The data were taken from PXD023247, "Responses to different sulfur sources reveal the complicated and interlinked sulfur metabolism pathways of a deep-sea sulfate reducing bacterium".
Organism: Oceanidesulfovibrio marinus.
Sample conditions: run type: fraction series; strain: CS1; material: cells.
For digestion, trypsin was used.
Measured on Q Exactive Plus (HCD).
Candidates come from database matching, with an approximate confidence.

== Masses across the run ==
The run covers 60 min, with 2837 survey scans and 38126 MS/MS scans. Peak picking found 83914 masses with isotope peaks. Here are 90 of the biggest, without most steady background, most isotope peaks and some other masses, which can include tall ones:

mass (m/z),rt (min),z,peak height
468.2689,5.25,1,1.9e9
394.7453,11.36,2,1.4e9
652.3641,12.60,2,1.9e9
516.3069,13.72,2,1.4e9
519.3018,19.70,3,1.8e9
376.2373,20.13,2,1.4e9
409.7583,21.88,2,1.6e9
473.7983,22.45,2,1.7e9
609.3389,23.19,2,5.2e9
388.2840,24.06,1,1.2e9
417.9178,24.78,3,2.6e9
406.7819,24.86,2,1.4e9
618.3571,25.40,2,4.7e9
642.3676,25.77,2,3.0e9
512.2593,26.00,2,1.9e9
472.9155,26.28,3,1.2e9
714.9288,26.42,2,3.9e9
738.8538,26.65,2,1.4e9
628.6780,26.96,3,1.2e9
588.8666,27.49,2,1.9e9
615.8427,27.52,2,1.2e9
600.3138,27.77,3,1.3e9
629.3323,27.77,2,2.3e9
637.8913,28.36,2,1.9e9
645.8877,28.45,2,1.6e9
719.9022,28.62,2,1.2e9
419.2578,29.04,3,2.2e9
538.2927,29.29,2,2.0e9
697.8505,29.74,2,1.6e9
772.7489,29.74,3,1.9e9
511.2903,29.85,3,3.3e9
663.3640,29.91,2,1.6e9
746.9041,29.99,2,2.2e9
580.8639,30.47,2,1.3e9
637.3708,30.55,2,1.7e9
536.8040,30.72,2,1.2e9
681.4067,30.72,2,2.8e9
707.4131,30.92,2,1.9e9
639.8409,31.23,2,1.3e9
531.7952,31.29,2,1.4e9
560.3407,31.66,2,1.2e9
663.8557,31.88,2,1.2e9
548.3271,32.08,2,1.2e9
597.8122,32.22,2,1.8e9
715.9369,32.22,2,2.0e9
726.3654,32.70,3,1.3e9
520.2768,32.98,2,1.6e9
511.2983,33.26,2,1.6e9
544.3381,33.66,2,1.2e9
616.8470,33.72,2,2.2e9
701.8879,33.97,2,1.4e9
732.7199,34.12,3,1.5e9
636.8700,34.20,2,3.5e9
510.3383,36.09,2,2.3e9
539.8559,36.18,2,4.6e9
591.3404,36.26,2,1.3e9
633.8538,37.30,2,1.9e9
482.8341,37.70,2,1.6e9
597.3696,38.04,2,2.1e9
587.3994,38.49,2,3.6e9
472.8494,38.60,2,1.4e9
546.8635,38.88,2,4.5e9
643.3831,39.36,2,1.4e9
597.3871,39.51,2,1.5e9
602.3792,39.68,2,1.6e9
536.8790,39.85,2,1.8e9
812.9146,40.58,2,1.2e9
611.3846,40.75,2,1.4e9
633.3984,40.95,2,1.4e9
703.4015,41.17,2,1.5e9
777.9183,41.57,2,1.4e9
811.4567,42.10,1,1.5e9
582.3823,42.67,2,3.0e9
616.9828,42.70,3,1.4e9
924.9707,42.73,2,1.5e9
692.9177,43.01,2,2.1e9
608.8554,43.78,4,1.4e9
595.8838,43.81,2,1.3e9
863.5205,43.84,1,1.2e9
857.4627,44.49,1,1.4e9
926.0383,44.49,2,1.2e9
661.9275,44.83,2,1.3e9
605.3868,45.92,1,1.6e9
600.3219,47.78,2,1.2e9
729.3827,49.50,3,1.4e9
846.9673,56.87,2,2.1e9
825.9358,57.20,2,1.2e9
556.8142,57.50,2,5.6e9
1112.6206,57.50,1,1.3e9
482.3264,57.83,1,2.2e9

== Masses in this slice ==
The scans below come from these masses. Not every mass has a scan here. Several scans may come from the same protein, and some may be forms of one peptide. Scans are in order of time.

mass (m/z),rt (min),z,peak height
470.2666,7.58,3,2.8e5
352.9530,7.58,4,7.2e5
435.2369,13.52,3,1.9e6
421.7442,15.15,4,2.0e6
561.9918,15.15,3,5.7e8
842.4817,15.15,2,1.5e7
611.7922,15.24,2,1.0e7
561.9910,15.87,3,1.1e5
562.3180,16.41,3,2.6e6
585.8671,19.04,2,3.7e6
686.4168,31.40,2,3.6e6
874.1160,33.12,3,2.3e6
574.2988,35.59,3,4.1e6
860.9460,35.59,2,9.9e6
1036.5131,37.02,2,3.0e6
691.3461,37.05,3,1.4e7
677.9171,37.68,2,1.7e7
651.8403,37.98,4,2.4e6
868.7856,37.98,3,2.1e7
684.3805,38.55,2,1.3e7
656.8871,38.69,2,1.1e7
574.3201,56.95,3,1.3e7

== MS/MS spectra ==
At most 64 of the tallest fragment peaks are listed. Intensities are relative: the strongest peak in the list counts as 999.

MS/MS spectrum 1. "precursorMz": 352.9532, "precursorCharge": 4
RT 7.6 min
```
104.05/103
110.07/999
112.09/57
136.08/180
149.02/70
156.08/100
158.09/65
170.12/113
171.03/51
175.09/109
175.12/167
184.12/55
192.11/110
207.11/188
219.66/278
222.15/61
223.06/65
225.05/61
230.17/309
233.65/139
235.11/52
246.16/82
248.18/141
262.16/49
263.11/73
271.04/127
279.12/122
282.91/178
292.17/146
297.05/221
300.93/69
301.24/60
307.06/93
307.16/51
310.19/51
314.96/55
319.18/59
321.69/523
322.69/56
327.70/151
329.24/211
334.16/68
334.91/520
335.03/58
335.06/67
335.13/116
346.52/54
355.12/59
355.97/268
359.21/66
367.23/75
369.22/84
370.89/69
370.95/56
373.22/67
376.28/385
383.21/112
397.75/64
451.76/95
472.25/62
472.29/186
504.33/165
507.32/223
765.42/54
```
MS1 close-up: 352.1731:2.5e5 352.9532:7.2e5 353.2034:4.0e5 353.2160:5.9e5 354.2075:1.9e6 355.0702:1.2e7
Sequences that fit:
  [TMT6plex]-VHGGGQHMK[TMT6plex] (confidence 0.99)
From: Calcium-binding protein (DQK91_13615, A0A6P1ZFR4)
Peak assignments:
```
104.05/103 = immonium M
110.07/999 = immonium H
112.09/57 = n/a
136.08/180 = n/a
149.02/70 = n/a
156.08/100 = n/a
158.09/65 = n/a
170.12/113 = n/a
171.03/51 = n/a
175.09/109 = n/a
175.12/167 = n/a
184.12/55 = n/a
192.11/110 = n/a
207.11/188 = n/a
219.66/278 = n/a
222.15/61 = n/a
223.06/65 = n/a
225.05/61 = n/a
230.17/309 = intact tag
233.65/139 = b2++
235.11/52 = n/a
246.16/82 = n/a
248.18/141 = n/a
262.16/49 = b3++
263.11/73 = n/a
271.04/127 = n/a
279.12/122 = n/a
282.91/178 = n/a
292.17/146 = n/a
297.05/221 = n/a
300.93/69 = n/a
301.24/60 = a1+
307.06/93 = n/a
307.16/51 = n/a
310.19/51 = n/a
314.96/55 = n/a
319.18/59 = b5++
321.69/523 = n/a
322.69/56 = y3++
327.70/151 = n/a
329.24/211 = b1+
334.16/68 = n/a
334.91/520 = n/a
335.03/58 = n/a
335.06/67 = n/a
335.13/116 = n/a
346.52/54 = n/a
355.12/59 = n/a
355.97/268 = n/a
359.21/66 = n/a
367.23/75 = n/a
369.22/84 = n/a
370.89/69 = n/a
370.95/56 = n/a
373.22/67 = n/a
376.28/385 = y1+
383.21/112 = b6++
397.75/64 = n/a
451.76/95 = n/a
472.25/62 = y7++
472.29/186 = n/a
504.33/165 = n/a
507.32/223 = y2+
765.42/54 = b6+
```

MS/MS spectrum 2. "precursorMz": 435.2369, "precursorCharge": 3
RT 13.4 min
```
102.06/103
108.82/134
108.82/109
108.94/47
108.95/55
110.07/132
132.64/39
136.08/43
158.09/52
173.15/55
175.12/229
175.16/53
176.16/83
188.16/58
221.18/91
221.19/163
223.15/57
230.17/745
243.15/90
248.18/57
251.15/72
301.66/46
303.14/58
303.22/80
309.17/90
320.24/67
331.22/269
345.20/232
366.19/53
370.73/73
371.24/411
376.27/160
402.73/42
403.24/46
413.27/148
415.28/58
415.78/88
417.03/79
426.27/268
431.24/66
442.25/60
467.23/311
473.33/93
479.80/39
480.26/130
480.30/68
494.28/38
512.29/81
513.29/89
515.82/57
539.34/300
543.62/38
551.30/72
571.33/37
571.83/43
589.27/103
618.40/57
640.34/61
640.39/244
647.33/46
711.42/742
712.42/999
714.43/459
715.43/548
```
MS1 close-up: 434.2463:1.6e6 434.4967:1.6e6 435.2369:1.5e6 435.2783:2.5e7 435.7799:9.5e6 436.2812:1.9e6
Sequences that fit:
  [TMT6plex]-DYRPGDPVR (confidence 0.40)
From: DUF58 domain-containing protein (E8L03_17985, A0ABX6NKN7), if the peptide is right
Peak assignments:
```
102.06/103 = n/a
108.82/134 = n/a
108.82/109 = n/a
108.94/47 = n/a
108.95/55 = n/a
110.07/132 = n/a
132.64/39 = n/a
136.08/43 = immonium Y
158.09/52 = y1-NH3+
173.15/55 = n/a
175.12/229 = y1+
175.16/53 = n/a
176.16/83 = n/a
188.16/58 = n/a
221.18/91 = n/a
221.19/163 = n/a
223.15/57 = n/a
230.17/745 = intact tag
243.15/90 = n/a
248.18/57 = n/a
251.15/72 = n/a
301.66/46 = n/a
303.14/58 = n/a
303.22/80 = n/a
309.17/90 = n/a
320.24/67 = n/a
331.22/269 = n/a
345.20/232 = b1+
366.19/53 = n/a
370.73/73 = n/a
371.24/411 = y3+
376.27/160 = n/a
402.73/42 = n/a
403.24/46 = n/a
413.27/148 = n/a
415.28/58 = n/a
415.78/88 = n/a
417.03/79 = n/a
426.27/268 = n/a
431.24/66 = n/a
442.25/60 = n/a
467.23/311 = b6++
473.33/93 = n/a
479.80/39 = n/a
480.26/130 = y8++
480.30/68 = n/a
494.28/38 = n/a
512.29/81 = n/a
513.29/89 = n/a
515.82/57 = n/a
539.34/300 = n/a
543.62/38 = n/a
551.30/72 = n/a
571.33/37 = n/a
571.83/43 = n/a
589.27/103 = n/a
618.40/57 = n/a
640.34/61 = y6+
640.39/244 = n/a
647.33/46 = b3-NH3+
711.42/742 = n/a
712.42/999 = n/a
714.43/459 = n/a
715.43/548 = n/a
```

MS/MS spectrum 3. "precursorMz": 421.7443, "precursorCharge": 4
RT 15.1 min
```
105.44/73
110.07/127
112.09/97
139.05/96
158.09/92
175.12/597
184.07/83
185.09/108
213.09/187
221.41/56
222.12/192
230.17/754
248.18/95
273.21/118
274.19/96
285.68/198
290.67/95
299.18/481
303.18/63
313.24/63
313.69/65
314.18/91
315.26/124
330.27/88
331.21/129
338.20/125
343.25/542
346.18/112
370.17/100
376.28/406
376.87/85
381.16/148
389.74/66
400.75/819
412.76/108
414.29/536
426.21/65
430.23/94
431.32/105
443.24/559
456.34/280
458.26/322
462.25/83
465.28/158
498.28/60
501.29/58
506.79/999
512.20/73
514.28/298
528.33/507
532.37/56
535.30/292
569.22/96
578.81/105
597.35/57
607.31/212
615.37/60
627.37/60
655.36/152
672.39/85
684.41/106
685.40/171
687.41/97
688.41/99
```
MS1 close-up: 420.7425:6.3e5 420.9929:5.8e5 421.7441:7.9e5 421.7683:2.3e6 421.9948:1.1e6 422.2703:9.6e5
Sequences that fit:
  [TMT6plex]-IANSGPDK[TMT6plex]PGNR (confidence 0.99)
From: C4-dicarboxylate ABC transporter substrate-binding protein (DQK91_02430, A0A6P1ZLW4)
Peak assignments:
```
105.44/73 = n/a
110.07/127 = n/a
112.09/97 = immonium R-NH3
139.05/96 = n/a
158.09/92 = y1-NH3+
175.12/597 = y1+
184.07/83 = n/a
185.09/108 = int(PD-CO)
213.09/187 = int(PD)
221.41/56 = n/a
222.12/192 = y4++
230.17/754 = intact tag
248.18/95 = n/a
273.21/118 = n/a
274.19/96 = n/a
285.68/198 = n/a
290.67/95 = n/a
299.18/481 = n/a
303.18/63 = n/a
313.24/63 = n/a
313.69/65 = n/a
314.18/91 = n/a
315.26/124 = a1+
330.27/88 = n/a
331.21/129 = n/a
338.20/125 = y7+++
343.25/542 = b1+
346.18/112 = y3+
370.17/100 = n/a
376.28/406 = n/a
376.87/85 = n/a
381.16/148 = n/a
389.74/66 = n/a
400.75/819 = y5++
412.76/108 = n/a
414.29/536 = b2+
426.21/65 = y4-NH3+
430.23/94 = n/a
431.32/105 = n/a
443.24/559 = y4+
456.34/280 = n/a
458.26/322 = y6++
462.25/83 = n/a
465.28/158 = n/a
498.28/60 = y7-NH3++
501.29/58 = n/a
506.79/999 = y7++
512.20/73 = n/a
514.28/298 = n/a
528.33/507 = b3+
532.37/56 = n/a
535.30/292 = y8++
569.22/96 = n/a
578.81/105 = y9++
597.35/57 = b4-H2O+
607.31/212 = n/a
615.37/60 = b4+
627.37/60 = int(GPDK[TMT6plex])
655.36/152 = b5-NH3+
672.39/85 = b5+
684.41/106 = n/a
685.40/171 = n/a
687.41/97 = n/a
688.41/99 = n/a
```

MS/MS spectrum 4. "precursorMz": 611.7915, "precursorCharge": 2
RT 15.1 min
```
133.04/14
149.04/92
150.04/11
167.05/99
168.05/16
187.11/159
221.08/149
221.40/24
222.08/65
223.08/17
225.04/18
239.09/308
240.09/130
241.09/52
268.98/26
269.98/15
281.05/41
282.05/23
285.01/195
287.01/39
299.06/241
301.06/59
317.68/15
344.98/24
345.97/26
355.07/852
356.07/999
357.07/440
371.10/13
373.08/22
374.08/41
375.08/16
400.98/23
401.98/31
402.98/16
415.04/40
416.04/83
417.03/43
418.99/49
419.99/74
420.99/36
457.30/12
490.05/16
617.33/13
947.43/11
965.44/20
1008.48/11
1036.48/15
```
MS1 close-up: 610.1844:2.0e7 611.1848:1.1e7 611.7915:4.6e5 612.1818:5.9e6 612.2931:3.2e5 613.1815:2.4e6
Sequences that fit:
  [TMT6plex]-VQC[Carbamidomethyl]C[Carbamidomethyl]STAPA (confidence 0.90)
From: Uncharacterized protein (E8L03_14040, A0ABX6NIK6)
Peak assignments:
```
133.04/14 = immonium C(cam)
149.04/92 = n/a
150.04/11 = n/a
167.05/99 = n/a
168.05/16 = n/a
187.11/159 = y2+
221.08/149 = n/a
221.40/24 = n/a
222.08/65 = n/a
223.08/17 = n/a
225.04/18 = n/a
239.09/308 = n/a
240.09/130 = n/a
241.09/52 = n/a
268.98/26 = n/a
269.98/15 = n/a
281.05/41 = n/a
282.05/23 = n/a
285.01/195 = n/a
287.01/39 = n/a
299.06/241 = n/a
301.06/59 = n/a
317.68/15 = n/a
344.98/24 = n/a
345.97/26 = n/a
355.07/852 = n/a
356.07/999 = n/a
357.07/440 = n/a
371.10/13 = n/a
373.08/22 = n/a
374.08/41 = n/a
375.08/16 = n/a
400.98/23 = n/a
401.98/31 = n/a
402.98/16 = n/a
415.04/40 = n/a
416.04/83 = n/a
417.03/43 = n/a
418.99/49 = n/a
419.99/74 = n/a
420.99/36 = n/a
457.30/12 = b2+
490.05/16 = n/a
617.33/13 = b3+
947.43/11 = b6-H2O+
965.44/20 = b6+
1008.48/11 = a7+
1036.48/15 = b7+
```

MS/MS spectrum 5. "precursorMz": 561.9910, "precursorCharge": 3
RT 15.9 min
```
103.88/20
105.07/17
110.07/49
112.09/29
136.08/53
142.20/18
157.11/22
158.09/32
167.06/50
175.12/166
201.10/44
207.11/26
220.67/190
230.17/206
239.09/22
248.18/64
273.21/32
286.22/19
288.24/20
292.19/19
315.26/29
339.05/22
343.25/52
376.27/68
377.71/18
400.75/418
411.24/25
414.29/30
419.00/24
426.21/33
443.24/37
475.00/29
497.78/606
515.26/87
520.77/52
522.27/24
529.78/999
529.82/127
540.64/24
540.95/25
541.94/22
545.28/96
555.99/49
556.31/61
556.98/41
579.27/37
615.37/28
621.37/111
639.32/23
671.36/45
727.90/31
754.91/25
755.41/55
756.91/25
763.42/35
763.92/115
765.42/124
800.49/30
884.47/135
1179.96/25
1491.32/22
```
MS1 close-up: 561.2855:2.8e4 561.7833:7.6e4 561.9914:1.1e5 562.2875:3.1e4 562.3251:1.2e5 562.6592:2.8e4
Same neutral mass as scan 3, in a different charge state. Recurring here: scan 3's b1+, b2+, b4+, y1+, y4+ and y5++.
Sequences that fit:
  [TMT6plex]-IANSGPDK[TMT6plex]PGNR (confidence 0.99)
From: C4-dicarboxylate ABC transporter substrate-binding protein (DQK91_02430, A0A6P1ZLW4)
Peak assignments:
```
103.88/20 = n/a
105.07/17 = n/a
110.07/49 = n/a
112.09/29 = immonium R-NH3
136.08/53 = n/a
142.20/18 = n/a
157.11/22 = y1-H2O+
158.09/32 = y1-NH3+
167.06/50 = n/a
175.12/166 = y1+
201.10/44 = n/a
207.11/26 = n/a
220.67/190 = n/a
230.17/206 = intact tag
239.09/22 = n/a
248.18/64 = n/a
273.21/32 = n/a
286.22/19 = n/a
288.24/20 = n/a
292.19/19 = n/a
315.26/29 = a1+
339.05/22 = n/a
343.25/52 = b1+
376.27/68 = n/a
377.71/18 = n/a
400.75/418 = y5++
411.24/25 = n/a
414.29/30 = b2+
419.00/24 = n/a
426.21/33 = y4-NH3+
443.24/37 = y4+
475.00/29 = n/a
497.78/606 = y7-H2O++
515.26/87 = n/a
520.77/52 = n/a
522.27/24 = n/a
529.78/999 = n/a
529.82/127 = n/a
540.64/24 = n/a
540.95/25 = n/a
541.94/22 = n/a
545.28/96 = n/a
555.99/49 = precursor-H2O+++
556.31/61 = precursor-NH3+++
556.98/41 = n/a
579.27/37 = n/a
615.37/28 = b4+
621.37/111 = b8++
639.32/23 = n/a
671.36/45 = y11++
727.90/31 = n/a
754.91/25 = n/a
755.41/55 = n/a
756.91/25 = n/a
763.42/35 = n/a
763.92/115 = n/a
765.42/124 = n/a
800.49/30 = y5+
884.47/135 = b7+
1179.96/25 = n/a
1491.32/22 = n/a
```

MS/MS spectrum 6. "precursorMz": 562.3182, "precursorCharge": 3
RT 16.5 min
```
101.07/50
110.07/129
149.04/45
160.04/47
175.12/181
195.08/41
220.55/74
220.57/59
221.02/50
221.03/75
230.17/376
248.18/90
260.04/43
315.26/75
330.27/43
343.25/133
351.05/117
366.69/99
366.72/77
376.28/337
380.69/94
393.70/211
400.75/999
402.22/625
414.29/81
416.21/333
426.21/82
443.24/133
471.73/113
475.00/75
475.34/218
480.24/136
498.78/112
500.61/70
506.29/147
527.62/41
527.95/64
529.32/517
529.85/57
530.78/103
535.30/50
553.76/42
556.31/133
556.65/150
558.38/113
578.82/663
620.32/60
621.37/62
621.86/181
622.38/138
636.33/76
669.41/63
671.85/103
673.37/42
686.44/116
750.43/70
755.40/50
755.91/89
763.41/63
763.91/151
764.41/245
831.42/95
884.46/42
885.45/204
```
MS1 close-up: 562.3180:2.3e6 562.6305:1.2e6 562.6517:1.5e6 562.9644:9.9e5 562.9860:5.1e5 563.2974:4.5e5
Relative to scan 5, the neutral mass is about 0.98 Da heavier. The peaks in common include that scan's b1+, b2+, y1+, y4+ and y5++. Moved by the same mass, divided by the ion's charge: scan 5's b7+ to 885.45, b8++ to 621.86, y11++ to 671.85.
Sequences that fit:
  [TMT6plex]-IAN[Deamidated]SGPDK[TMT6plex]PGNR (confidence 0.99)
From: C4-dicarboxylate ABC transporter substrate-binding protein (DQK91_02430, A0A6P1ZLW4)
Peak assignments:
```
101.07/50 = n/a
110.07/129 = n/a
149.04/45 = n/a
160.04/47 = n/a
175.12/181 = y1+
195.08/41 = n/a
220.55/74 = n/a
220.57/59 = n/a
221.02/50 = n/a
221.03/75 = n/a
230.17/376 = intact tag
248.18/90 = n/a
260.04/43 = n/a
315.26/75 = a1+
330.27/43 = n/a
343.25/133 = b1+
351.05/117 = n/a
366.69/99 = n/a
366.72/77 = n/a
376.28/337 = n/a
380.69/94 = n/a
393.70/211 = n/a
400.75/999 = y5++
402.22/625 = n/a
414.29/81 = b2+
416.21/333 = n/a
426.21/82 = y4-NH3+
443.24/133 = y4+
471.73/113 = n/a
475.00/75 = n/a
475.34/218 = n/a
480.24/136 = n/a
498.78/112 = n/a
500.61/70 = n/a
506.29/147 = n/a
527.62/41 = n/a
527.95/64 = n/a
529.32/517 = b3+
529.85/57 = n/a
530.78/103 = n/a
535.30/50 = y8++
553.76/42 = n/a
556.31/133 = precursor-H2O+++
556.65/150 = precursor-NH3+++
558.38/113 = n/a
578.82/663 = y9++
620.32/60 = n/a
621.37/62 = n/a
621.86/181 = b8++
622.38/138 = n/a
636.33/76 = y10++
669.41/63 = n/a
671.85/103 = y11++
673.37/42 = b5+
686.44/116 = n/a
750.43/70 = n/a
755.40/50 = n/a
755.91/89 = b11++
763.41/63 = n/a
763.91/151 = n/a
764.41/245 = n/a
831.42/95 = n/a
884.46/42 = n/a
885.45/204 = b7+
```

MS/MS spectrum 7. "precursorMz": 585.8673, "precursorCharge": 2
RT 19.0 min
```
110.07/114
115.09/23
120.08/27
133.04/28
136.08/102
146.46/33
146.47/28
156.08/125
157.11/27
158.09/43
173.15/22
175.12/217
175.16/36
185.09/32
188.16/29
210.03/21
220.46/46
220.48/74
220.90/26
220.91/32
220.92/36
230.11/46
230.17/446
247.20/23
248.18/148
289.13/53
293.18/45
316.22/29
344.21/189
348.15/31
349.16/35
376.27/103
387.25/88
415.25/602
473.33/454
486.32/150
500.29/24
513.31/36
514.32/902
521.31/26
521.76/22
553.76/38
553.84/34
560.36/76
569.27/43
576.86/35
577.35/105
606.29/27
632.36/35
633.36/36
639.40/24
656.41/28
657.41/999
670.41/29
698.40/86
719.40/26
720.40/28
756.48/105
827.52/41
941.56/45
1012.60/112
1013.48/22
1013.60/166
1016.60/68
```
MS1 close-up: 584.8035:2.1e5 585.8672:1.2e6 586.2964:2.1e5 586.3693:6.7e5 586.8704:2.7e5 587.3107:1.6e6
Sequences that fit:
  [TMT6plex]-NAVPSPK[TMT6plex] (confidence 0.99)
From: AtpZ/AtpI family protein (DQK91_03745, A0A6P1ZJQ4)
Peak assignments:
```
110.07/114 = n/a
115.09/23 = n/a
120.08/27 = n/a
133.04/28 = n/a
136.08/102 = n/a
146.46/33 = n/a
146.47/28 = n/a
156.08/125 = n/a
157.11/27 = n/a
158.09/43 = n/a
173.15/22 = n/a
175.12/217 = n/a
175.16/36 = n/a
185.09/32 = int(PS)
188.16/29 = n/a
210.03/21 = n/a
220.46/46 = n/a
220.48/74 = n/a
220.90/26 = n/a
220.91/32 = n/a
220.92/36 = n/a
230.11/46 = n/a
230.17/446 = intact tag
247.20/23 = n/a
248.18/148 = n/a
289.13/53 = n/a
293.18/45 = n/a
316.22/29 = a1+
344.21/189 = b1+
348.15/31 = n/a
349.16/35 = n/a
376.27/103 = y1+
387.25/88 = a2+
415.25/602 = b2+
473.33/454 = y2+
486.32/150 = a3+
500.29/24 = n/a
513.31/36 = n/a
514.32/902 = b3+
521.31/26 = n/a
521.76/22 = n/a
553.76/38 = n/a
553.84/34 = n/a
560.36/76 = y3+
569.27/43 = n/a
576.86/35 = precursor-H2O++
577.35/105 = precursor-NH3++
606.29/27 = n/a
632.36/35 = n/a
633.36/36 = n/a
639.40/24 = y4-H2O+
656.41/28 = n/a
657.41/999 = y4+
670.41/29 = a5+
698.40/86 = b5+
719.40/26 = n/a
720.40/28 = n/a
756.48/105 = y5+
827.52/41 = y6+
941.56/45 = n/a
1012.60/112 = n/a
1013.48/22 = n/a
1013.60/166 = n/a
1016.60/68 = n/a
```

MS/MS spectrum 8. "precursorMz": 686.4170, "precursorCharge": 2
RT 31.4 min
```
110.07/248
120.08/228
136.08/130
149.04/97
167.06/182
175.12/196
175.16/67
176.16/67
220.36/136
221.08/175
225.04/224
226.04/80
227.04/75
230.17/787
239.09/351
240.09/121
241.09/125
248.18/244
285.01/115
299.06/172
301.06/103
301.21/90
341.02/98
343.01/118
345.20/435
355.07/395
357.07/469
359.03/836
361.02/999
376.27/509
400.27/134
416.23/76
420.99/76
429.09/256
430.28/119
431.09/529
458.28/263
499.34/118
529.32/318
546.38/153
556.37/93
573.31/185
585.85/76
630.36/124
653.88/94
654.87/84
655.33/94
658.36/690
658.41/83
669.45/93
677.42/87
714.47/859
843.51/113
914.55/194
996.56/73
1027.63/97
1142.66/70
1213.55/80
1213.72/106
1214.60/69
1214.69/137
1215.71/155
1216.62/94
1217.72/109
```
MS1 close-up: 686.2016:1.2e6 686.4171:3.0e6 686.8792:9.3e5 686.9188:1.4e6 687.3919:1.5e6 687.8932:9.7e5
Sequences that fit:
  [TMT6plex]-DIAQ[Deamidated]PAGLK[TMT6plex] (confidence 0.99)
From: C4-dicarboxylate ABC transporter substrate-binding protein (DQK91_02430, A0A6P1ZLW4)
Peak assignments:
```
110.07/248 = n/a
120.08/228 = n/a
136.08/130 = n/a
149.04/97 = n/a
167.06/182 = n/a
175.12/196 = n/a
175.16/67 = n/a
176.16/67 = n/a
220.36/136 = n/a
221.08/175 = n/a
225.04/224 = n/a
226.04/80 = n/a
227.04/75 = n/a
230.17/787 = intact tag
239.09/351 = n/a
240.09/121 = n/a
241.09/125 = n/a
248.18/244 = n/a
285.01/115 = n/a
299.06/172 = n/a
301.06/103 = n/a
301.21/90 = n/a
341.02/98 = n/a
343.01/118 = n/a
345.20/435 = b1+
355.07/395 = n/a
357.07/469 = n/a
359.03/836 = n/a
361.02/999 = n/a
376.27/509 = y1+
400.27/134 = n/a
416.23/76 = n/a
420.99/76 = n/a
429.09/256 = n/a
430.28/119 = a2+
431.09/529 = n/a
458.28/263 = b2+
499.34/118 = n/a
529.32/318 = b3+
546.38/153 = y3+
556.37/93 = n/a
573.31/185 = n/a
585.85/76 = n/a
630.36/124 = a4+
653.88/94 = n/a
654.87/84 = n/a
655.33/94 = n/a
658.36/690 = b4+
658.41/83 = n/a
669.45/93 = n/a
677.42/87 = n/a
714.47/859 = y5+
843.51/113 = y6+
914.55/194 = y7+
996.56/73 = b8+
1027.63/97 = y8+
1142.66/70 = n/a
1213.55/80 = n/a
1213.72/106 = n/a
1214.60/69 = n/a
1214.69/137 = n/a
1215.71/155 = n/a
1216.62/94 = n/a
1217.72/109 = n/a
```

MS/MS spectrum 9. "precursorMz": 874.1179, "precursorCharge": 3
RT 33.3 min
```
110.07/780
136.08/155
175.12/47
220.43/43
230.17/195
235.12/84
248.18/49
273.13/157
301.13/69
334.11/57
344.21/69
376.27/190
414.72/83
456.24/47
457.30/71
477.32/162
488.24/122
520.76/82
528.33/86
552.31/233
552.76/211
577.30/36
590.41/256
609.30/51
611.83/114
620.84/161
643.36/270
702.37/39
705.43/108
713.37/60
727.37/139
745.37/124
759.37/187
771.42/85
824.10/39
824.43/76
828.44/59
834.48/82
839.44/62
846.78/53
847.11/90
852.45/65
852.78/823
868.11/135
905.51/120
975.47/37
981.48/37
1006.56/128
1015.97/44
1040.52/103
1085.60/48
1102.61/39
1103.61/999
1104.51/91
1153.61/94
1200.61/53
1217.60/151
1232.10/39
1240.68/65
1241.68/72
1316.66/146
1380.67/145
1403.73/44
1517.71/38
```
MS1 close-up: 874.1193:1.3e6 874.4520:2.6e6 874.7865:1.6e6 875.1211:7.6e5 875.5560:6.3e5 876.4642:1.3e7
Sequences that fit:
  [TMT6plex]-NLADQGM[Oxidation]EIYHPTAEDLTK[TMT6plex] (confidence 0.99)
From: C4-dicarboxylate ABC transporter substrate-binding protein (DQK91_02430, A0A6P1ZLW4)
Peak assignments:
```
110.07/780 = immonium H
136.08/155 = immonium Y
175.12/47 = n/a
220.43/43 = n/a
230.17/195 = intact tag
235.12/84 = int(HP)
248.18/49 = n/a
273.13/157 = int(YH-CO)
301.13/69 = int(YH)
334.11/57 = int(GM[Oxidation]E)
344.21/69 = b1+
376.27/190 = y1+
414.72/83 = n/a
456.24/47 = n/a
457.30/71 = b2+
477.32/162 = y2+
488.24/122 = n/a
520.76/82 = n/a
528.33/86 = b3+
552.31/233 = y8++
552.76/211 = n/a
577.30/36 = n/a
590.41/256 = y3+
609.30/51 = n/a
611.83/114 = y9-H2O++
620.84/161 = y9++
643.36/270 = b4+
702.37/39 = y10++
705.43/108 = y4+
713.37/60 = n/a
727.37/139 = n/a
745.37/124 = n/a
759.37/187 = b11++
771.42/85 = b5+
824.10/39 = n/a
824.43/76 = n/a
828.44/59 = b6+
834.48/82 = y5+
839.44/62 = n/a
846.78/53 = n/a
847.11/90 = n/a
852.45/65 = n/a
852.78/823 = precursor-CH4SO+++
868.11/135 = precursor-H2O+++
905.51/120 = y6+
975.47/37 = b7+
981.48/37 = n/a
1006.56/128 = y7+
1015.97/44 = b16++
1040.52/103 = b8-CH4SO+
1085.60/48 = y8-H2O+
1102.61/39 = n/a
1103.61/999 = y8+
1104.51/91 = b8+
1153.61/94 = b9-CH4SO+
1200.61/53 = n/a
1217.60/151 = b9+
1232.10/39 = n/a
1240.68/65 = y9+
1241.68/72 = y9+ iso1
1316.66/146 = b10-CH4SO+
1380.67/145 = b10+
1403.73/44 = y10+
1517.71/38 = b11+
```

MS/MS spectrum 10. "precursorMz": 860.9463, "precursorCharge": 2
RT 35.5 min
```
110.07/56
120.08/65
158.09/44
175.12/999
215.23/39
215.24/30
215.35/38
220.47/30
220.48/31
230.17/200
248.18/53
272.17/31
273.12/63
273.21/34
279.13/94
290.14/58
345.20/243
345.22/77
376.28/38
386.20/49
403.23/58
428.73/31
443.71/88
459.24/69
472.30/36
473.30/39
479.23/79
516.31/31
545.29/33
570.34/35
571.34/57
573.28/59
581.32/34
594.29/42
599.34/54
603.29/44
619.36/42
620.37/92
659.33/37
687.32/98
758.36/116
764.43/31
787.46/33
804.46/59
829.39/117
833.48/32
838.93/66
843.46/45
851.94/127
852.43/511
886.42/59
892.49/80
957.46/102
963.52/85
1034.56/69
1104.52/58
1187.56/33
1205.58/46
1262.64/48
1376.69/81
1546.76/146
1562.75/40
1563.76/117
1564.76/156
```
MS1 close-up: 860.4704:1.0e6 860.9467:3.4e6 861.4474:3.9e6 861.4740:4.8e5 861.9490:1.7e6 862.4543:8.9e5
Sequences that fit:
  [TMT6plex]-DNNNAAGAFTIIDR (confidence 0.99)
From: Calcium-binding protein (DQK91_13615, A0A6P1ZFR4)
Peak assignments:
```
110.07/56 = n/a
120.08/65 = immonium F
158.09/44 = y1-NH3+
175.12/999 = y1+
215.23/39 = n/a
215.24/30 = n/a
215.35/38 = n/a
220.47/30 = n/a
220.48/31 = n/a
230.17/200 = intact tag
248.18/53 = n/a
272.17/31 = n/a
273.12/63 = y2-NH3+
273.21/34 = n/a
279.13/94 = n/a
290.14/58 = y2+
345.20/243 = b1+
345.22/77 = n/a
376.28/38 = n/a
386.20/49 = y3-NH3+
403.23/58 = y3+
428.73/31 = n/a
443.71/88 = n/a
459.24/69 = b2+
472.30/36 = n/a
473.30/39 = n/a
479.23/79 = n/a
516.31/31 = y4+
545.29/33 = a3+
570.34/35 = n/a
571.34/57 = n/a
573.28/59 = b3+
581.32/34 = n/a
594.29/42 = n/a
599.34/54 = n/a
603.29/44 = n/a
619.36/42 = n/a
620.37/92 = n/a
659.33/37 = a4+
687.32/98 = b4+
758.36/116 = b5+
764.43/31 = y6+
787.46/33 = n/a
804.46/59 = n/a
829.39/117 = b6+
833.48/32 = n/a
838.93/66 = n/a
843.46/45 = n/a
851.94/127 = precursor-H2O++
852.43/511 = precursor-NH3++
886.42/59 = b7+
892.49/80 = y8+
957.46/102 = b8+
963.52/85 = y9+
1034.56/69 = y10+
1104.52/58 = b9+
1187.56/33 = b10-H2O+
1205.58/46 = b10+
1262.64/48 = y12+
1376.69/81 = y13+
1546.76/146 = b13+
1562.75/40 = n/a
1563.76/117 = n/a
1564.76/156 = n/a
```

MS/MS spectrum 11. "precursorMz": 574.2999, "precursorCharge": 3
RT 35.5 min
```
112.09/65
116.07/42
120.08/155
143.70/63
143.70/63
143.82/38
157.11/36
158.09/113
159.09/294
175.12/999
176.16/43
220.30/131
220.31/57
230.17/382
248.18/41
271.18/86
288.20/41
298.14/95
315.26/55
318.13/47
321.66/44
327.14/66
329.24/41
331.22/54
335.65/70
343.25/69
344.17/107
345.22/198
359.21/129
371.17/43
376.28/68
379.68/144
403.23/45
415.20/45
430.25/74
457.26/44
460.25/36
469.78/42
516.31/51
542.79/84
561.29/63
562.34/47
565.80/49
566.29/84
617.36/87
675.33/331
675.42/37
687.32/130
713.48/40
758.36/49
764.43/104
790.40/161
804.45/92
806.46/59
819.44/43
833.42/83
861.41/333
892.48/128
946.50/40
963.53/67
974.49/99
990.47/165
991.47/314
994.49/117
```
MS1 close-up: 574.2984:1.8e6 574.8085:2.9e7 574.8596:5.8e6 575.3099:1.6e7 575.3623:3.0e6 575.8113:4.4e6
The same neutral mass as scan 10, in a different charge state and at about the same time. The peaks in common include scan 10's b4+, b5+, y1+, y3+, y4+, y6+, y8+ and y9+.
Sequences that fit:
  [TMT6plex]-DNNNAAGAFTIIDR (confidence 0.99)
From: Calcium-binding protein (DQK91_13615, A0A6P1ZFR4)
Peak assignments:
```
112.09/65 = immonium R-NH3
116.07/42 = n/a
120.08/155 = immonium F
143.70/63 = n/a
143.70/63 = n/a
143.82/38 = n/a
157.11/36 = y1-H2O+
158.09/113 = y1-NH3+
159.09/294 = n/a
175.12/999 = y1+
176.16/43 = n/a
220.30/131 = n/a
220.31/57 = n/a
230.17/382 = intact tag
248.18/41 = n/a
271.18/86 = n/a
288.20/41 = n/a
298.14/95 = n/a
315.26/55 = n/a
318.13/47 = n/a
321.66/44 = n/a
327.14/66 = n/a
329.24/41 = n/a
331.22/54 = n/a
335.65/70 = n/a
343.25/69 = n/a
344.17/107 = n/a
345.22/198 = n/a
359.21/129 = n/a
371.17/43 = n/a
376.28/68 = n/a
379.68/144 = n/a
403.23/45 = y3+
415.20/45 = n/a
430.25/74 = n/a
457.26/44 = n/a
460.25/36 = n/a
469.78/42 = n/a
516.31/51 = y4+
542.79/84 = n/a
561.29/63 = n/a
562.34/47 = n/a
565.80/49 = y11-H2O++
566.29/84 = y11-NH3++
617.36/87 = y5+
675.33/331 = n/a
675.42/37 = n/a
687.32/130 = b4+
713.48/40 = n/a
758.36/49 = b5+
764.43/104 = y6+
790.40/161 = n/a
804.45/92 = n/a
806.46/59 = n/a
819.44/43 = n/a
833.42/83 = n/a
861.41/333 = n/a
892.48/128 = y8+
946.50/40 = y9-NH3+
963.53/67 = y9+
974.49/99 = n/a
990.47/165 = n/a
991.47/314 = n/a
994.49/117 = n/a
```
Probably mixed in: [TMT6plex]-EAMNWLR (2+, m/z 574.81): y2+ 288.20, b2+ 430.25, b3+ 561.29, b4+ 675.33, y6+ 790.40, b5+ 861.41

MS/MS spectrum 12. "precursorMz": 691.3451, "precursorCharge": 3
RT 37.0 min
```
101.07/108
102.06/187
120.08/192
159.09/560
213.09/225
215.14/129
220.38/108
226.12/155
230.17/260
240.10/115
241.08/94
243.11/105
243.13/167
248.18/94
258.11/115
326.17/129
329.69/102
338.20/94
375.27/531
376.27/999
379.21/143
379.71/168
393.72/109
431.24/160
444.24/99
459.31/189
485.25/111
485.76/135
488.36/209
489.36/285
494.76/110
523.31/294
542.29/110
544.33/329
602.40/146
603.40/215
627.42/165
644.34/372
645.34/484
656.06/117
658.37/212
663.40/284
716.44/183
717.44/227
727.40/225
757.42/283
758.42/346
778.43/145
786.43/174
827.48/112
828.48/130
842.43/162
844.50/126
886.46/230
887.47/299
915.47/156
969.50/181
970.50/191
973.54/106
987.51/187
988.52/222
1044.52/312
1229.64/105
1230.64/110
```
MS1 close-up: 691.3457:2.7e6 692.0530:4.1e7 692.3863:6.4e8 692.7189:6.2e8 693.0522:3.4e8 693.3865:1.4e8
Sequences that fit:
  [TMT6plex]-SGGLNQEEWDGFM[Oxidation]K[TMT6plex] (confidence 0.99)
From: Calcium-binding protein (DQK91_13615, A0A6P1ZFR4)
Peak assignments:
```
101.07/108 = immonium Q
102.06/187 = immonium E
120.08/192 = immonium F
159.09/560 = immonium W
213.09/225 = n/a
215.14/129 = n/a
220.38/108 = n/a
226.12/155 = n/a
230.17/260 = intact tag
240.10/115 = n/a
241.08/94 = n/a
243.11/105 = n/a
243.13/167 = n/a
248.18/94 = n/a
258.11/115 = n/a
326.17/129 = n/a
329.69/102 = n/a
338.20/94 = n/a
375.27/531 = n/a
376.27/999 = y1+
379.21/143 = n/a
379.71/168 = n/a
393.72/109 = n/a
431.24/160 = b3+
444.24/99 = n/a
459.31/189 = y2-CH4SO+
485.25/111 = n/a
485.76/135 = n/a
488.36/209 = n/a
489.36/285 = n/a
494.76/110 = n/a
523.31/294 = y2+
542.29/110 = n/a
544.33/329 = b4+
602.40/146 = n/a
603.40/215 = n/a
627.42/165 = n/a
644.34/372 = n/a
645.34/484 = n/a
656.06/117 = n/a
658.37/212 = b5+
663.40/284 = y4-CH4SO+
716.44/183 = n/a
717.44/227 = n/a
727.40/225 = y4+
757.42/283 = n/a
758.42/346 = n/a
778.43/145 = y5-CH4SO+
786.43/174 = b6+
827.48/112 = n/a
828.48/130 = n/a
842.43/162 = y5+
844.50/126 = n/a
886.46/230 = n/a
887.47/299 = n/a
915.47/156 = b7+
969.50/181 = n/a
970.50/191 = n/a
973.54/106 = n/a
987.51/187 = n/a
988.52/222 = n/a
1044.52/312 = b8+
1229.64/105 = n/a
1230.64/110 = n/a
```

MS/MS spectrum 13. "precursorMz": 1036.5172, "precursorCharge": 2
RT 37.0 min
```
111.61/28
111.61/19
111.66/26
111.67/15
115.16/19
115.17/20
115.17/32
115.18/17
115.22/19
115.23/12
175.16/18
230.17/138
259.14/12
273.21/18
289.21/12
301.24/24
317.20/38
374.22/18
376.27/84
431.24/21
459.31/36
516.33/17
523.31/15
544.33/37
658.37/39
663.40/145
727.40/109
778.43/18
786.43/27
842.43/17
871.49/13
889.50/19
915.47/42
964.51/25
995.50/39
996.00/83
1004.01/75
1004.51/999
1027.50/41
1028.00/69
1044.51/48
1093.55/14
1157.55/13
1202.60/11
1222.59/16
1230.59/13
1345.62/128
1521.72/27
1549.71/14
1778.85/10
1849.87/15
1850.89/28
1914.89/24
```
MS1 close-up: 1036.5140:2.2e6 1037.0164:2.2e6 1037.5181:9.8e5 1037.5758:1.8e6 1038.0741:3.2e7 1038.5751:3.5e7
Same neutral mass as scan 12, at another charge and at about the same time. Recurring here: that scan's b5+, b6+, b7+, b8+, y1+, y2+, y4+ and y5+.
Sequences that fit:
  [TMT6plex]-SGGLNQEEWDGFM[Oxidation]K[TMT6plex] (confidence 0.99)
From: Calcium-binding protein (DQK91_13615, A0A6P1ZFR4)
Peak assignments:
```
111.61/28 = n/a
111.61/19 = n/a
111.66/26 = n/a
111.67/15 = n/a
115.16/19 = n/a
115.17/20 = n/a
115.17/32 = n/a
115.18/17 = n/a
115.22/19 = n/a
115.23/12 = n/a
175.16/18 = n/a
230.17/138 = intact tag
259.14/12 = n/a
273.21/18 = n/a
289.21/12 = a1+
301.24/24 = n/a
317.20/38 = b1+
374.22/18 = b2+
376.27/84 = y1+
431.24/21 = b3+
459.31/36 = y2-CH4SO+
516.33/17 = a4+
523.31/15 = y2+
544.33/37 = b4+
658.37/39 = b5+
663.40/145 = y4-CH4SO+
727.40/109 = y4+
778.43/18 = y5-CH4SO+
786.43/27 = b6+
842.43/17 = y5+
871.49/13 = n/a
889.50/19 = n/a
915.47/42 = b7+
964.51/25 = y6-CH4SO+
995.50/39 = n/a
996.00/83 = n/a
1004.01/75 = n/a
1004.51/999 = precursor-CH4SO++
1027.50/41 = precursor-H2O++
1028.00/69 = precursor-NH3++
1044.51/48 = b8+
1093.55/14 = y7-CH4SO+
1157.55/13 = y7+
1202.60/11 = a9+
1222.59/16 = y8-CH4SO+
1230.59/13 = b9+
1345.62/128 = b10+
1521.72/27 = a12+
1549.71/14 = b12+
1778.85/10 = n/a
1849.87/15 = n/a
1850.89/28 = n/a
1914.89/24 = n/a
```

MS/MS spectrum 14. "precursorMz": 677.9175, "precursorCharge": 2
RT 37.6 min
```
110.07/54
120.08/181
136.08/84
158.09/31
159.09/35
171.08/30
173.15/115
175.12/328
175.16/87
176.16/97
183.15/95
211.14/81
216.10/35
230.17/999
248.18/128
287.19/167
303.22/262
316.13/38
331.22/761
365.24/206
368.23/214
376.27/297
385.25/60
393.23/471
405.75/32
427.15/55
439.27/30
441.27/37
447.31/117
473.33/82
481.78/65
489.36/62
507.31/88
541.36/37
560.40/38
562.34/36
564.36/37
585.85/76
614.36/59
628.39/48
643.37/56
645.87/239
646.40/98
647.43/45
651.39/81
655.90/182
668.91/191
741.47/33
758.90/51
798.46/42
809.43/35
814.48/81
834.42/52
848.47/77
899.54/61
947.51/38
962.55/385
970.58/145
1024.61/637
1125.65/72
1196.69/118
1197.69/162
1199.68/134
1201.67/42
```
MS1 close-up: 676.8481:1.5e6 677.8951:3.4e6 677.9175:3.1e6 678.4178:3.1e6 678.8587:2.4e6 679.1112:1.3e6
Sequences that fit:
  [TMT6plex]-TPISISAAPLR (confidence 0.99)
From: Fis family transcriptional regulator (DQK91_17260, A0A6P1ZC21)
Peak assignments:
```
110.07/54 = n/a
120.08/181 = n/a
136.08/84 = n/a
158.09/31 = y1-NH3+
159.09/35 = n/a
171.08/30 = n/a
173.15/115 = n/a
175.12/328 = y1+
175.16/87 = n/a
176.16/97 = n/a
183.15/95 = n/a
211.14/81 = n/a
216.10/35 = n/a
230.17/999 = intact tag
248.18/128 = n/a
287.19/167 = n/a
303.22/262 = a1+
316.13/38 = n/a
331.22/761 = b1+
365.24/206 = n/a
368.23/214 = y3-NH3+
376.27/297 = n/a
385.25/60 = y3+
393.23/471 = n/a
405.75/32 = n/a
427.15/55 = n/a
439.27/30 = y4-NH3+
441.27/37 = n/a
447.31/117 = n/a
473.33/82 = n/a
481.78/65 = n/a
489.36/62 = n/a
507.31/88 = n/a
541.36/37 = b3+
560.40/38 = n/a
562.34/36 = n/a
564.36/37 = n/a
585.85/76 = n/a
614.36/59 = y6+
628.39/48 = b4+
643.37/56 = n/a
645.87/239 = n/a
646.40/98 = n/a
647.43/45 = n/a
651.39/81 = n/a
655.90/182 = n/a
668.91/191 = precursor-H2O++
741.47/33 = b5+
758.90/51 = n/a
798.46/42 = n/a
809.43/35 = n/a
814.48/81 = y8+
834.42/52 = n/a
848.47/77 = n/a
899.54/61 = b7+
947.51/38 = n/a
962.55/385 = n/a
970.58/145 = b8+
1024.61/637 = y10+
1125.65/72 = n/a
1196.69/118 = n/a
1197.69/162 = n/a
1199.68/134 = n/a
1201.67/42 = n/a
```

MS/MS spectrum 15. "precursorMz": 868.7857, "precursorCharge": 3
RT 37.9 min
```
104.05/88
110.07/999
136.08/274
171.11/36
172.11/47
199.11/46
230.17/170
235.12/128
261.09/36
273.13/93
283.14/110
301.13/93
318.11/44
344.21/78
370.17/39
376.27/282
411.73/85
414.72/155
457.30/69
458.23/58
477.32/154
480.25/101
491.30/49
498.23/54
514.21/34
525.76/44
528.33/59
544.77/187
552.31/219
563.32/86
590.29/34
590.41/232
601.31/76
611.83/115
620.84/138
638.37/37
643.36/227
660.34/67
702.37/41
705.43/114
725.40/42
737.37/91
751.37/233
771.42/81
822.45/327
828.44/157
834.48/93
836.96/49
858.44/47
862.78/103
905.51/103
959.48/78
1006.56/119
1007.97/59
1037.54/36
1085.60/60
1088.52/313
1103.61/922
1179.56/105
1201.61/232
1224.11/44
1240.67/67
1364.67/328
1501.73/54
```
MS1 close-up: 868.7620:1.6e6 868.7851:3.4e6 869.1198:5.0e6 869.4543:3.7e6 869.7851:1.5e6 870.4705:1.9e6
Compared with scan 9, this peptide measures about 16.00 Da lighter. Recurring here: that scan's y5+, y6+, y7+, y8+, y8++, y9+, y9++ and y10++. Shifted by that mass: scan 9's b7+ to 959.48, b8+ to 1088.52, b9+ to 1201.61, b10+ to 1364.67, b11+ to 1501.73.
Sequences that fit:
  [TMT6plex]-NLADQGMEIYHPTAEDLTK[TMT6plex] (confidence 0.99)
From: C4-dicarboxylate ABC transporter substrate-binding protein (DQK91_02430, A0A6P1ZLW4)
Peak assignments:
```
104.05/88 = immonium M
110.07/999 = immonium H
136.08/274 = immonium Y
171.11/36 = int(PT-CO)
172.11/47 = n/a
199.11/46 = int(PT)
230.17/170 = intact tag
235.12/128 = int(HP)
261.09/36 = int(ME)
273.13/93 = int(YH-CO)
283.14/110 = n/a
301.13/93 = int(YH)
318.11/44 = int(GME)
344.21/78 = b1+
370.17/39 = n/a
376.27/282 = y1+
411.73/85 = n/a
414.72/155 = n/a
457.30/69 = b2+
458.23/58 = n/a
477.32/154 = y2+
480.25/101 = n/a
491.30/49 = n/a
498.23/54 = n/a
514.21/34 = int(PTAED)
525.76/44 = n/a
528.33/59 = b3+
544.77/187 = n/a
552.31/219 = y8++
563.32/86 = n/a
590.29/34 = n/a
590.41/232 = y3+
601.31/76 = n/a
611.83/115 = y9-H2O++
620.84/138 = y9++
638.37/37 = n/a
643.36/227 = b4+
660.34/67 = n/a
702.37/41 = y10++
705.43/114 = y4+
725.40/42 = n/a
737.37/91 = n/a
751.37/233 = b11++
771.42/81 = b5+
822.45/327 = n/a
828.44/157 = b6+
834.48/93 = y5+
836.96/49 = n/a
858.44/47 = n/a
862.78/103 = precursor-H2O+++
905.51/103 = y6+
959.48/78 = b7+
1006.56/119 = y7+
1007.97/59 = b16++
1037.54/36 = n/a
1085.60/60 = y8-H2O+
1088.52/313 = b8+
1103.61/922 = y8+
1179.56/105 = n/a
1201.61/232 = b9+
1224.11/44 = n/a
1240.67/67 = y9+
1364.67/328 = b10+
1501.73/54 = b11+
```

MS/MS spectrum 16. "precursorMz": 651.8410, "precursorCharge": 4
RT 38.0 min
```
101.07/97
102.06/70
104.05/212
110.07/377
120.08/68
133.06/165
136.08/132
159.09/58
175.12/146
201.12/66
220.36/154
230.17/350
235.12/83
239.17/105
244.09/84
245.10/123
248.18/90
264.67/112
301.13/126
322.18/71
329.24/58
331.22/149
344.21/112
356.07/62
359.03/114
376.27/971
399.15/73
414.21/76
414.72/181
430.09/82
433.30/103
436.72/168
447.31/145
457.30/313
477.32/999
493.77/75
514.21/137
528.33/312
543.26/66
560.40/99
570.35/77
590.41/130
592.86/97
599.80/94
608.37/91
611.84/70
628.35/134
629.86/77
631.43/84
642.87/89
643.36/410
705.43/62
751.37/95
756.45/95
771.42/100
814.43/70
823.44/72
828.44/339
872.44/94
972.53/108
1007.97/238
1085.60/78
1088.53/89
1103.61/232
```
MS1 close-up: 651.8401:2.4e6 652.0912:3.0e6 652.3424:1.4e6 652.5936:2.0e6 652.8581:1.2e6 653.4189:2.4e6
Same neutral mass as scan 15, at another charge and at about the same time. Shared peaks include that scan's b8+, b11++, b16++, y1+, y2+, y3+, y4+ and y8+.
Sequences that fit:
  [TMT6plex]-NLADQGMEIYHPTAEDLTK[TMT6plex] (confidence 0.99)
From: C4-dicarboxylate ABC transporter substrate-binding protein (DQK91_02430, A0A6P1ZLW4)
Peak assignments:
```
101.07/97 = immonium Q
102.06/70 = immonium E
104.05/212 = immonium M
110.07/377 = immonium H
120.08/68 = n/a
133.06/165 = n/a
136.08/132 = immonium Y
159.09/58 = n/a
175.12/146 = n/a
201.12/66 = n/a
220.36/154 = n/a
230.17/350 = intact tag
235.12/83 = int(HP)
239.17/105 = y2++
244.09/84 = int(DQ)
245.10/123 = n/a
248.18/90 = n/a
264.67/112 = n/a
301.13/126 = int(YH)
322.18/71 = n/a
329.24/58 = n/a
331.22/149 = n/a
344.21/112 = b1+
356.07/62 = n/a
359.03/114 = n/a
376.27/971 = y1+
399.15/73 = n/a
414.21/76 = int(IYH)
414.72/181 = n/a
430.09/82 = n/a
433.30/103 = n/a
436.72/168 = n/a
447.31/145 = n/a
457.30/313 = b2+
477.32/999 = y2+
493.77/75 = n/a
514.21/137 = int(PTAED)
528.33/312 = b3+
543.26/66 = int(EIYH)
560.40/99 = n/a
570.35/77 = n/a
590.41/130 = y3+
592.86/97 = n/a
599.80/94 = n/a
608.37/91 = n/a
611.84/70 = y9-H2O++
628.35/134 = n/a
629.86/77 = n/a
631.43/84 = n/a
642.87/89 = n/a
643.36/410 = b4+
705.43/62 = y4+
751.37/95 = b11++
756.45/95 = n/a
771.42/100 = b5+
814.43/70 = y12-H2O++
823.44/72 = y12++
828.44/339 = b6+
872.44/94 = n/a
972.53/108 = n/a
1007.97/238 = b16++
1085.60/78 = y8-H2O+
1088.53/89 = b8+
1103.61/232 = y8+
```

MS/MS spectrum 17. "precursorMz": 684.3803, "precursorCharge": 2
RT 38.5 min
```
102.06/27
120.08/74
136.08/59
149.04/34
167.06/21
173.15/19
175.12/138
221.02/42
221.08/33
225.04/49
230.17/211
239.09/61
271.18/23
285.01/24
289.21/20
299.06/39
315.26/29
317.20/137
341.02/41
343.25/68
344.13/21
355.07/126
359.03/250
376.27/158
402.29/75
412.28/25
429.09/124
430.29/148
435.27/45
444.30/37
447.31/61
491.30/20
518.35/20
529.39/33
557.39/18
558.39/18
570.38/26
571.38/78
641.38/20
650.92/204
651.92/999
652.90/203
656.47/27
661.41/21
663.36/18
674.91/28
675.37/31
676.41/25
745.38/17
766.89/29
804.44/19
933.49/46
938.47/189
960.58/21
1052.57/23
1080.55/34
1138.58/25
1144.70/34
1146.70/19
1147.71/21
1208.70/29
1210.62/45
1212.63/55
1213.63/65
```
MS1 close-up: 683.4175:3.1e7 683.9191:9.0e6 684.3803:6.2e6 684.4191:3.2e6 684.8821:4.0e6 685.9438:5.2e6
Sequences that fit:
  [TMT6plex]-SIPGGYEFIR (confidence 0.99)
From: Uncharacterized protein (E8L03_14040, A0ABX6NIK6)
Peak assignments:
```
102.06/27 = immonium E
120.08/74 = immonium F
136.08/59 = immonium Y
149.04/34 = n/a
167.06/21 = n/a
173.15/19 = n/a
175.12/138 = y1+
221.02/42 = n/a
221.08/33 = n/a
225.04/49 = n/a
230.17/211 = intact tag
239.09/61 = n/a
271.18/23 = y2-NH3+
285.01/24 = n/a
289.21/20 = a1+
299.06/39 = n/a
315.26/29 = n/a
317.20/137 = b1+
341.02/41 = n/a
343.25/68 = n/a
344.13/21 = n/a
355.07/126 = n/a
359.03/250 = n/a
376.27/158 = n/a
402.29/75 = a2+
412.28/25 = b2-H2O+
429.09/124 = n/a
430.29/148 = b2+
435.27/45 = y3+
444.30/37 = n/a
447.31/61 = n/a
491.30/20 = n/a
518.35/20 = n/a
529.39/33 = n/a
557.39/18 = n/a
558.39/18 = n/a
570.38/26 = n/a
571.38/78 = n/a
641.38/20 = b5+
650.92/204 = n/a
651.92/999 = n/a
652.90/203 = n/a
656.47/27 = n/a
661.41/21 = n/a
663.36/18 = n/a
674.91/28 = n/a
675.37/31 = n/a
676.41/25 = n/a
745.38/17 = n/a
766.89/29 = n/a
804.44/19 = b6+
933.49/46 = b7+
938.47/189 = y8+
960.58/21 = n/a
1052.57/23 = a8+
1080.55/34 = b8+
1138.58/25 = n/a
1144.70/34 = n/a
1146.70/19 = n/a
1147.71/21 = n/a
1208.70/29 = n/a
1210.62/45 = n/a
1212.63/55 = n/a
1213.63/65 = n/a
```

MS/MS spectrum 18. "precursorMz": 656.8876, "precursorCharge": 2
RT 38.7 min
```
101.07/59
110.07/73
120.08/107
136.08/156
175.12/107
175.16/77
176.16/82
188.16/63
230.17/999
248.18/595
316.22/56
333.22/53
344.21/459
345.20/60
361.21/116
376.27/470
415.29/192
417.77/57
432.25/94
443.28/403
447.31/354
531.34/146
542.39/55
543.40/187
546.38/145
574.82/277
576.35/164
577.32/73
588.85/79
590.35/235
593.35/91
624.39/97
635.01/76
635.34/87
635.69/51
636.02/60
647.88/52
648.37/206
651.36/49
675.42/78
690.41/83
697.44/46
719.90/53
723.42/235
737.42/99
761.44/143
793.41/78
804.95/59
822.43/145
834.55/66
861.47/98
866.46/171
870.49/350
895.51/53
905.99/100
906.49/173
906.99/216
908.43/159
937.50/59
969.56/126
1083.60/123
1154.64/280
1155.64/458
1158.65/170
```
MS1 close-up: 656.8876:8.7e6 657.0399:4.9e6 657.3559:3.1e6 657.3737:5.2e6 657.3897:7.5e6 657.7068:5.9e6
Sequences that fit:
  [TMT6plex]-NVFFEAK[TMT6plex] (confidence 0.99)
From: AtpZ/AtpI family protein (DQK91_03745, A0A6P1ZJQ4)
Peak assignments:
```
101.07/59 = n/a
110.07/73 = n/a
120.08/107 = immonium F
136.08/156 = n/a
175.12/107 = n/a
175.16/77 = n/a
176.16/82 = n/a
188.16/63 = n/a
230.17/999 = intact tag
248.18/595 = n/a
316.22/56 = a1+
333.22/53 = n/a
344.21/459 = b1+
345.20/60 = n/a
361.21/116 = n/a
376.27/470 = y1+
415.29/192 = a2+
417.77/57 = n/a
432.25/94 = n/a
443.28/403 = b2+
447.31/354 = y2+
531.34/146 = n/a
542.39/55 = n/a
543.40/187 = n/a
546.38/145 = n/a
574.82/277 = n/a
576.35/164 = y3+
577.32/73 = n/a
588.85/79 = n/a
590.35/235 = b3+
593.35/91 = n/a
624.39/97 = n/a
635.01/76 = n/a
635.34/87 = n/a
635.69/51 = n/a
636.02/60 = n/a
647.88/52 = precursor-H2O++
648.37/206 = precursor-NH3++
651.36/49 = n/a
675.42/78 = n/a
690.41/83 = n/a
697.44/46 = n/a
719.90/53 = n/a
723.42/235 = y4+
737.42/99 = b4+
761.44/143 = n/a
793.41/78 = n/a
804.95/59 = n/a
822.43/145 = n/a
834.55/66 = n/a
861.47/98 = n/a
866.46/171 = b5+
870.49/350 = y5+
895.51/53 = n/a
905.99/100 = n/a
906.49/173 = n/a
906.99/216 = n/a
908.43/159 = n/a
937.50/59 = b6+
969.56/126 = y6+
1083.60/123 = n/a
1154.64/280 = n/a
1155.64/458 = n/a
1158.65/170 = n/a
```
Probably mixed in: [TMT6plex]-VTM[Oxidation]LAPSQGYEGIK[TMT6plex] (3+, m/z 656.70): y3+ 546.38, b3+ 577.32, y4+ 675.42, b4+ 690.41, b5+ 761.44, y6+ 895.51

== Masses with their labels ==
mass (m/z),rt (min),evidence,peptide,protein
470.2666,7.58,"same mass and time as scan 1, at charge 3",[TMT6plex]-VHGGGQHMK[TMT6plex],Calcium-binding protein (A0A6P1ZFR4)
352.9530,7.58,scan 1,[TMT6plex]-VHGGGQHMK[TMT6plex],Calcium-binding protein (A0A6P1ZFR4)
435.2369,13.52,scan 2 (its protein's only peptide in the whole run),[TMT6plex]-DYRPGDPVR (only a guess),"DUF58 domain-containing protein (A0ABX6NKN7), if the peptide is right (rests on one peptide)"
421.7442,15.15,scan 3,[TMT6plex]-IANSGPDK[TMT6plex]PGNR,C4-dicarboxylate ABC transporter substrate-binding protein (A0A6P1ZLW4)
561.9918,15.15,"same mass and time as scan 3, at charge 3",[TMT6plex]-IANSGPDK[TMT6plex]PGNR,C4-dicarboxylate ABC transporter substrate-binding protein (A0A6P1ZLW4)
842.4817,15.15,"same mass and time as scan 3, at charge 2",[TMT6plex]-IANSGPDK[TMT6plex]PGNR,C4-dicarboxylate ABC transporter substrate-binding protein (A0A6P1ZLW4)
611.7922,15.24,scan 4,[TMT6plex]-VQC[Carbamidomethyl]C[Carbamidomethyl]STAPA,Uncharacterized protein (A0ABX6NIK6)
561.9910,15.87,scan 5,[TMT6plex]-IANSGPDK[TMT6plex]PGNR,C4-dicarboxylate ABC transporter substrate-binding protein (A0A6P1ZLW4)
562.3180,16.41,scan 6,[TMT6plex]-IAN[Deamidated]SGPDK[TMT6plex]PGNR,C4-dicarboxylate ABC transporter substrate-binding protein (A0A6P1ZLW4)
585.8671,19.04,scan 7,[TMT6plex]-NAVPSPK[TMT6plex],AtpZ/AtpI family protein (A0A6P1ZJQ4)
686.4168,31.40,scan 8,[TMT6plex]-DIAQ[Deamidated]PAGLK[TMT6plex],C4-dicarboxylate ABC transporter substrate-binding protein (A0A6P1ZLW4)
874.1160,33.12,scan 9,[TMT6plex]-NLADQGM[Oxidation]EIYHPTAEDLTK[TMT6plex],C4-dicarboxylate ABC transporter substrate-binding protein (A0A6P1ZLW4)
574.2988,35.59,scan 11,[TMT6plex]-DNNNAAGAFTIIDR,Calcium-binding protein (A0A6P1ZFR4)
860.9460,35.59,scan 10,[TMT6plex]-DNNNAAGAFTIIDR,Calcium-binding protein (A0A6P1ZFR4)
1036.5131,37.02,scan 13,[TMT6plex]-SGGLNQEEWDGFM[Oxidation]K[TMT6plex],Calcium-binding protein (A0A6P1ZFR4)
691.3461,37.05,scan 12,[TMT6plex]-SGGLNQEEWDGFM[Oxidation]K[TMT6plex],Calcium-binding protein (A0A6P1ZFR4)
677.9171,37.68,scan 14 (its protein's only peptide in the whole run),[TMT6plex]-TPISISAAPLR,Fis family transcriptional regulator (A0A6P1ZC21) (rests on one peptide)
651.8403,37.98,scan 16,[TMT6plex]-NLADQGMEIYHPTAEDLTK[TMT6plex],C4-dicarboxylate ABC transporter substrate-binding protein (A0A6P1ZLW4)
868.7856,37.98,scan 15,[TMT6plex]-NLADQGMEIYHPTAEDLTK[TMT6plex],C4-dicarboxylate ABC transporter substrate-binding protein (A0A6P1ZLW4)
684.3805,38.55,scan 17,[TMT6plex]-SIPGGYEFIR,Uncharacterized protein (A0ABX6NIK6)
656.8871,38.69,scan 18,[TMT6plex]-NVFFEAK[TMT6plex],AtpZ/AtpI family protein (A0A6P1ZJQ4)
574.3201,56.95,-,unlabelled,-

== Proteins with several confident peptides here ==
- Scans 1, 10, 11, 12 and 13: 3 peptides of Calcium-binding protein (DQK91_13615, A0A6P1ZFR4). These scans cover residues 58-71 and 74-96 of its 131 residues.
- Scans 3, 5, 6, 8, 9, 15 and 16: 3 peptides of C4-dicarboxylate ABC transporter substrate-binding protein (DQK91_02430, A0A6P1ZLW4). These scans cover residues 30-41, 284-302 and 305-313 of its 362 residues.
- Scans 4 and 17: 2 peptides of Uncharacterized protein (E8L03_14040, A0ABX6NIK6). These scans cover residues 5-14 and 53-61 of its 61 residues.
- Scans 7 and 18: 2 peptides of AtpZ/AtpI family protein (DQK91_03745, A0A6P1ZJQ4). These scans cover residues 71-77 and 86-92 of its 122 residues.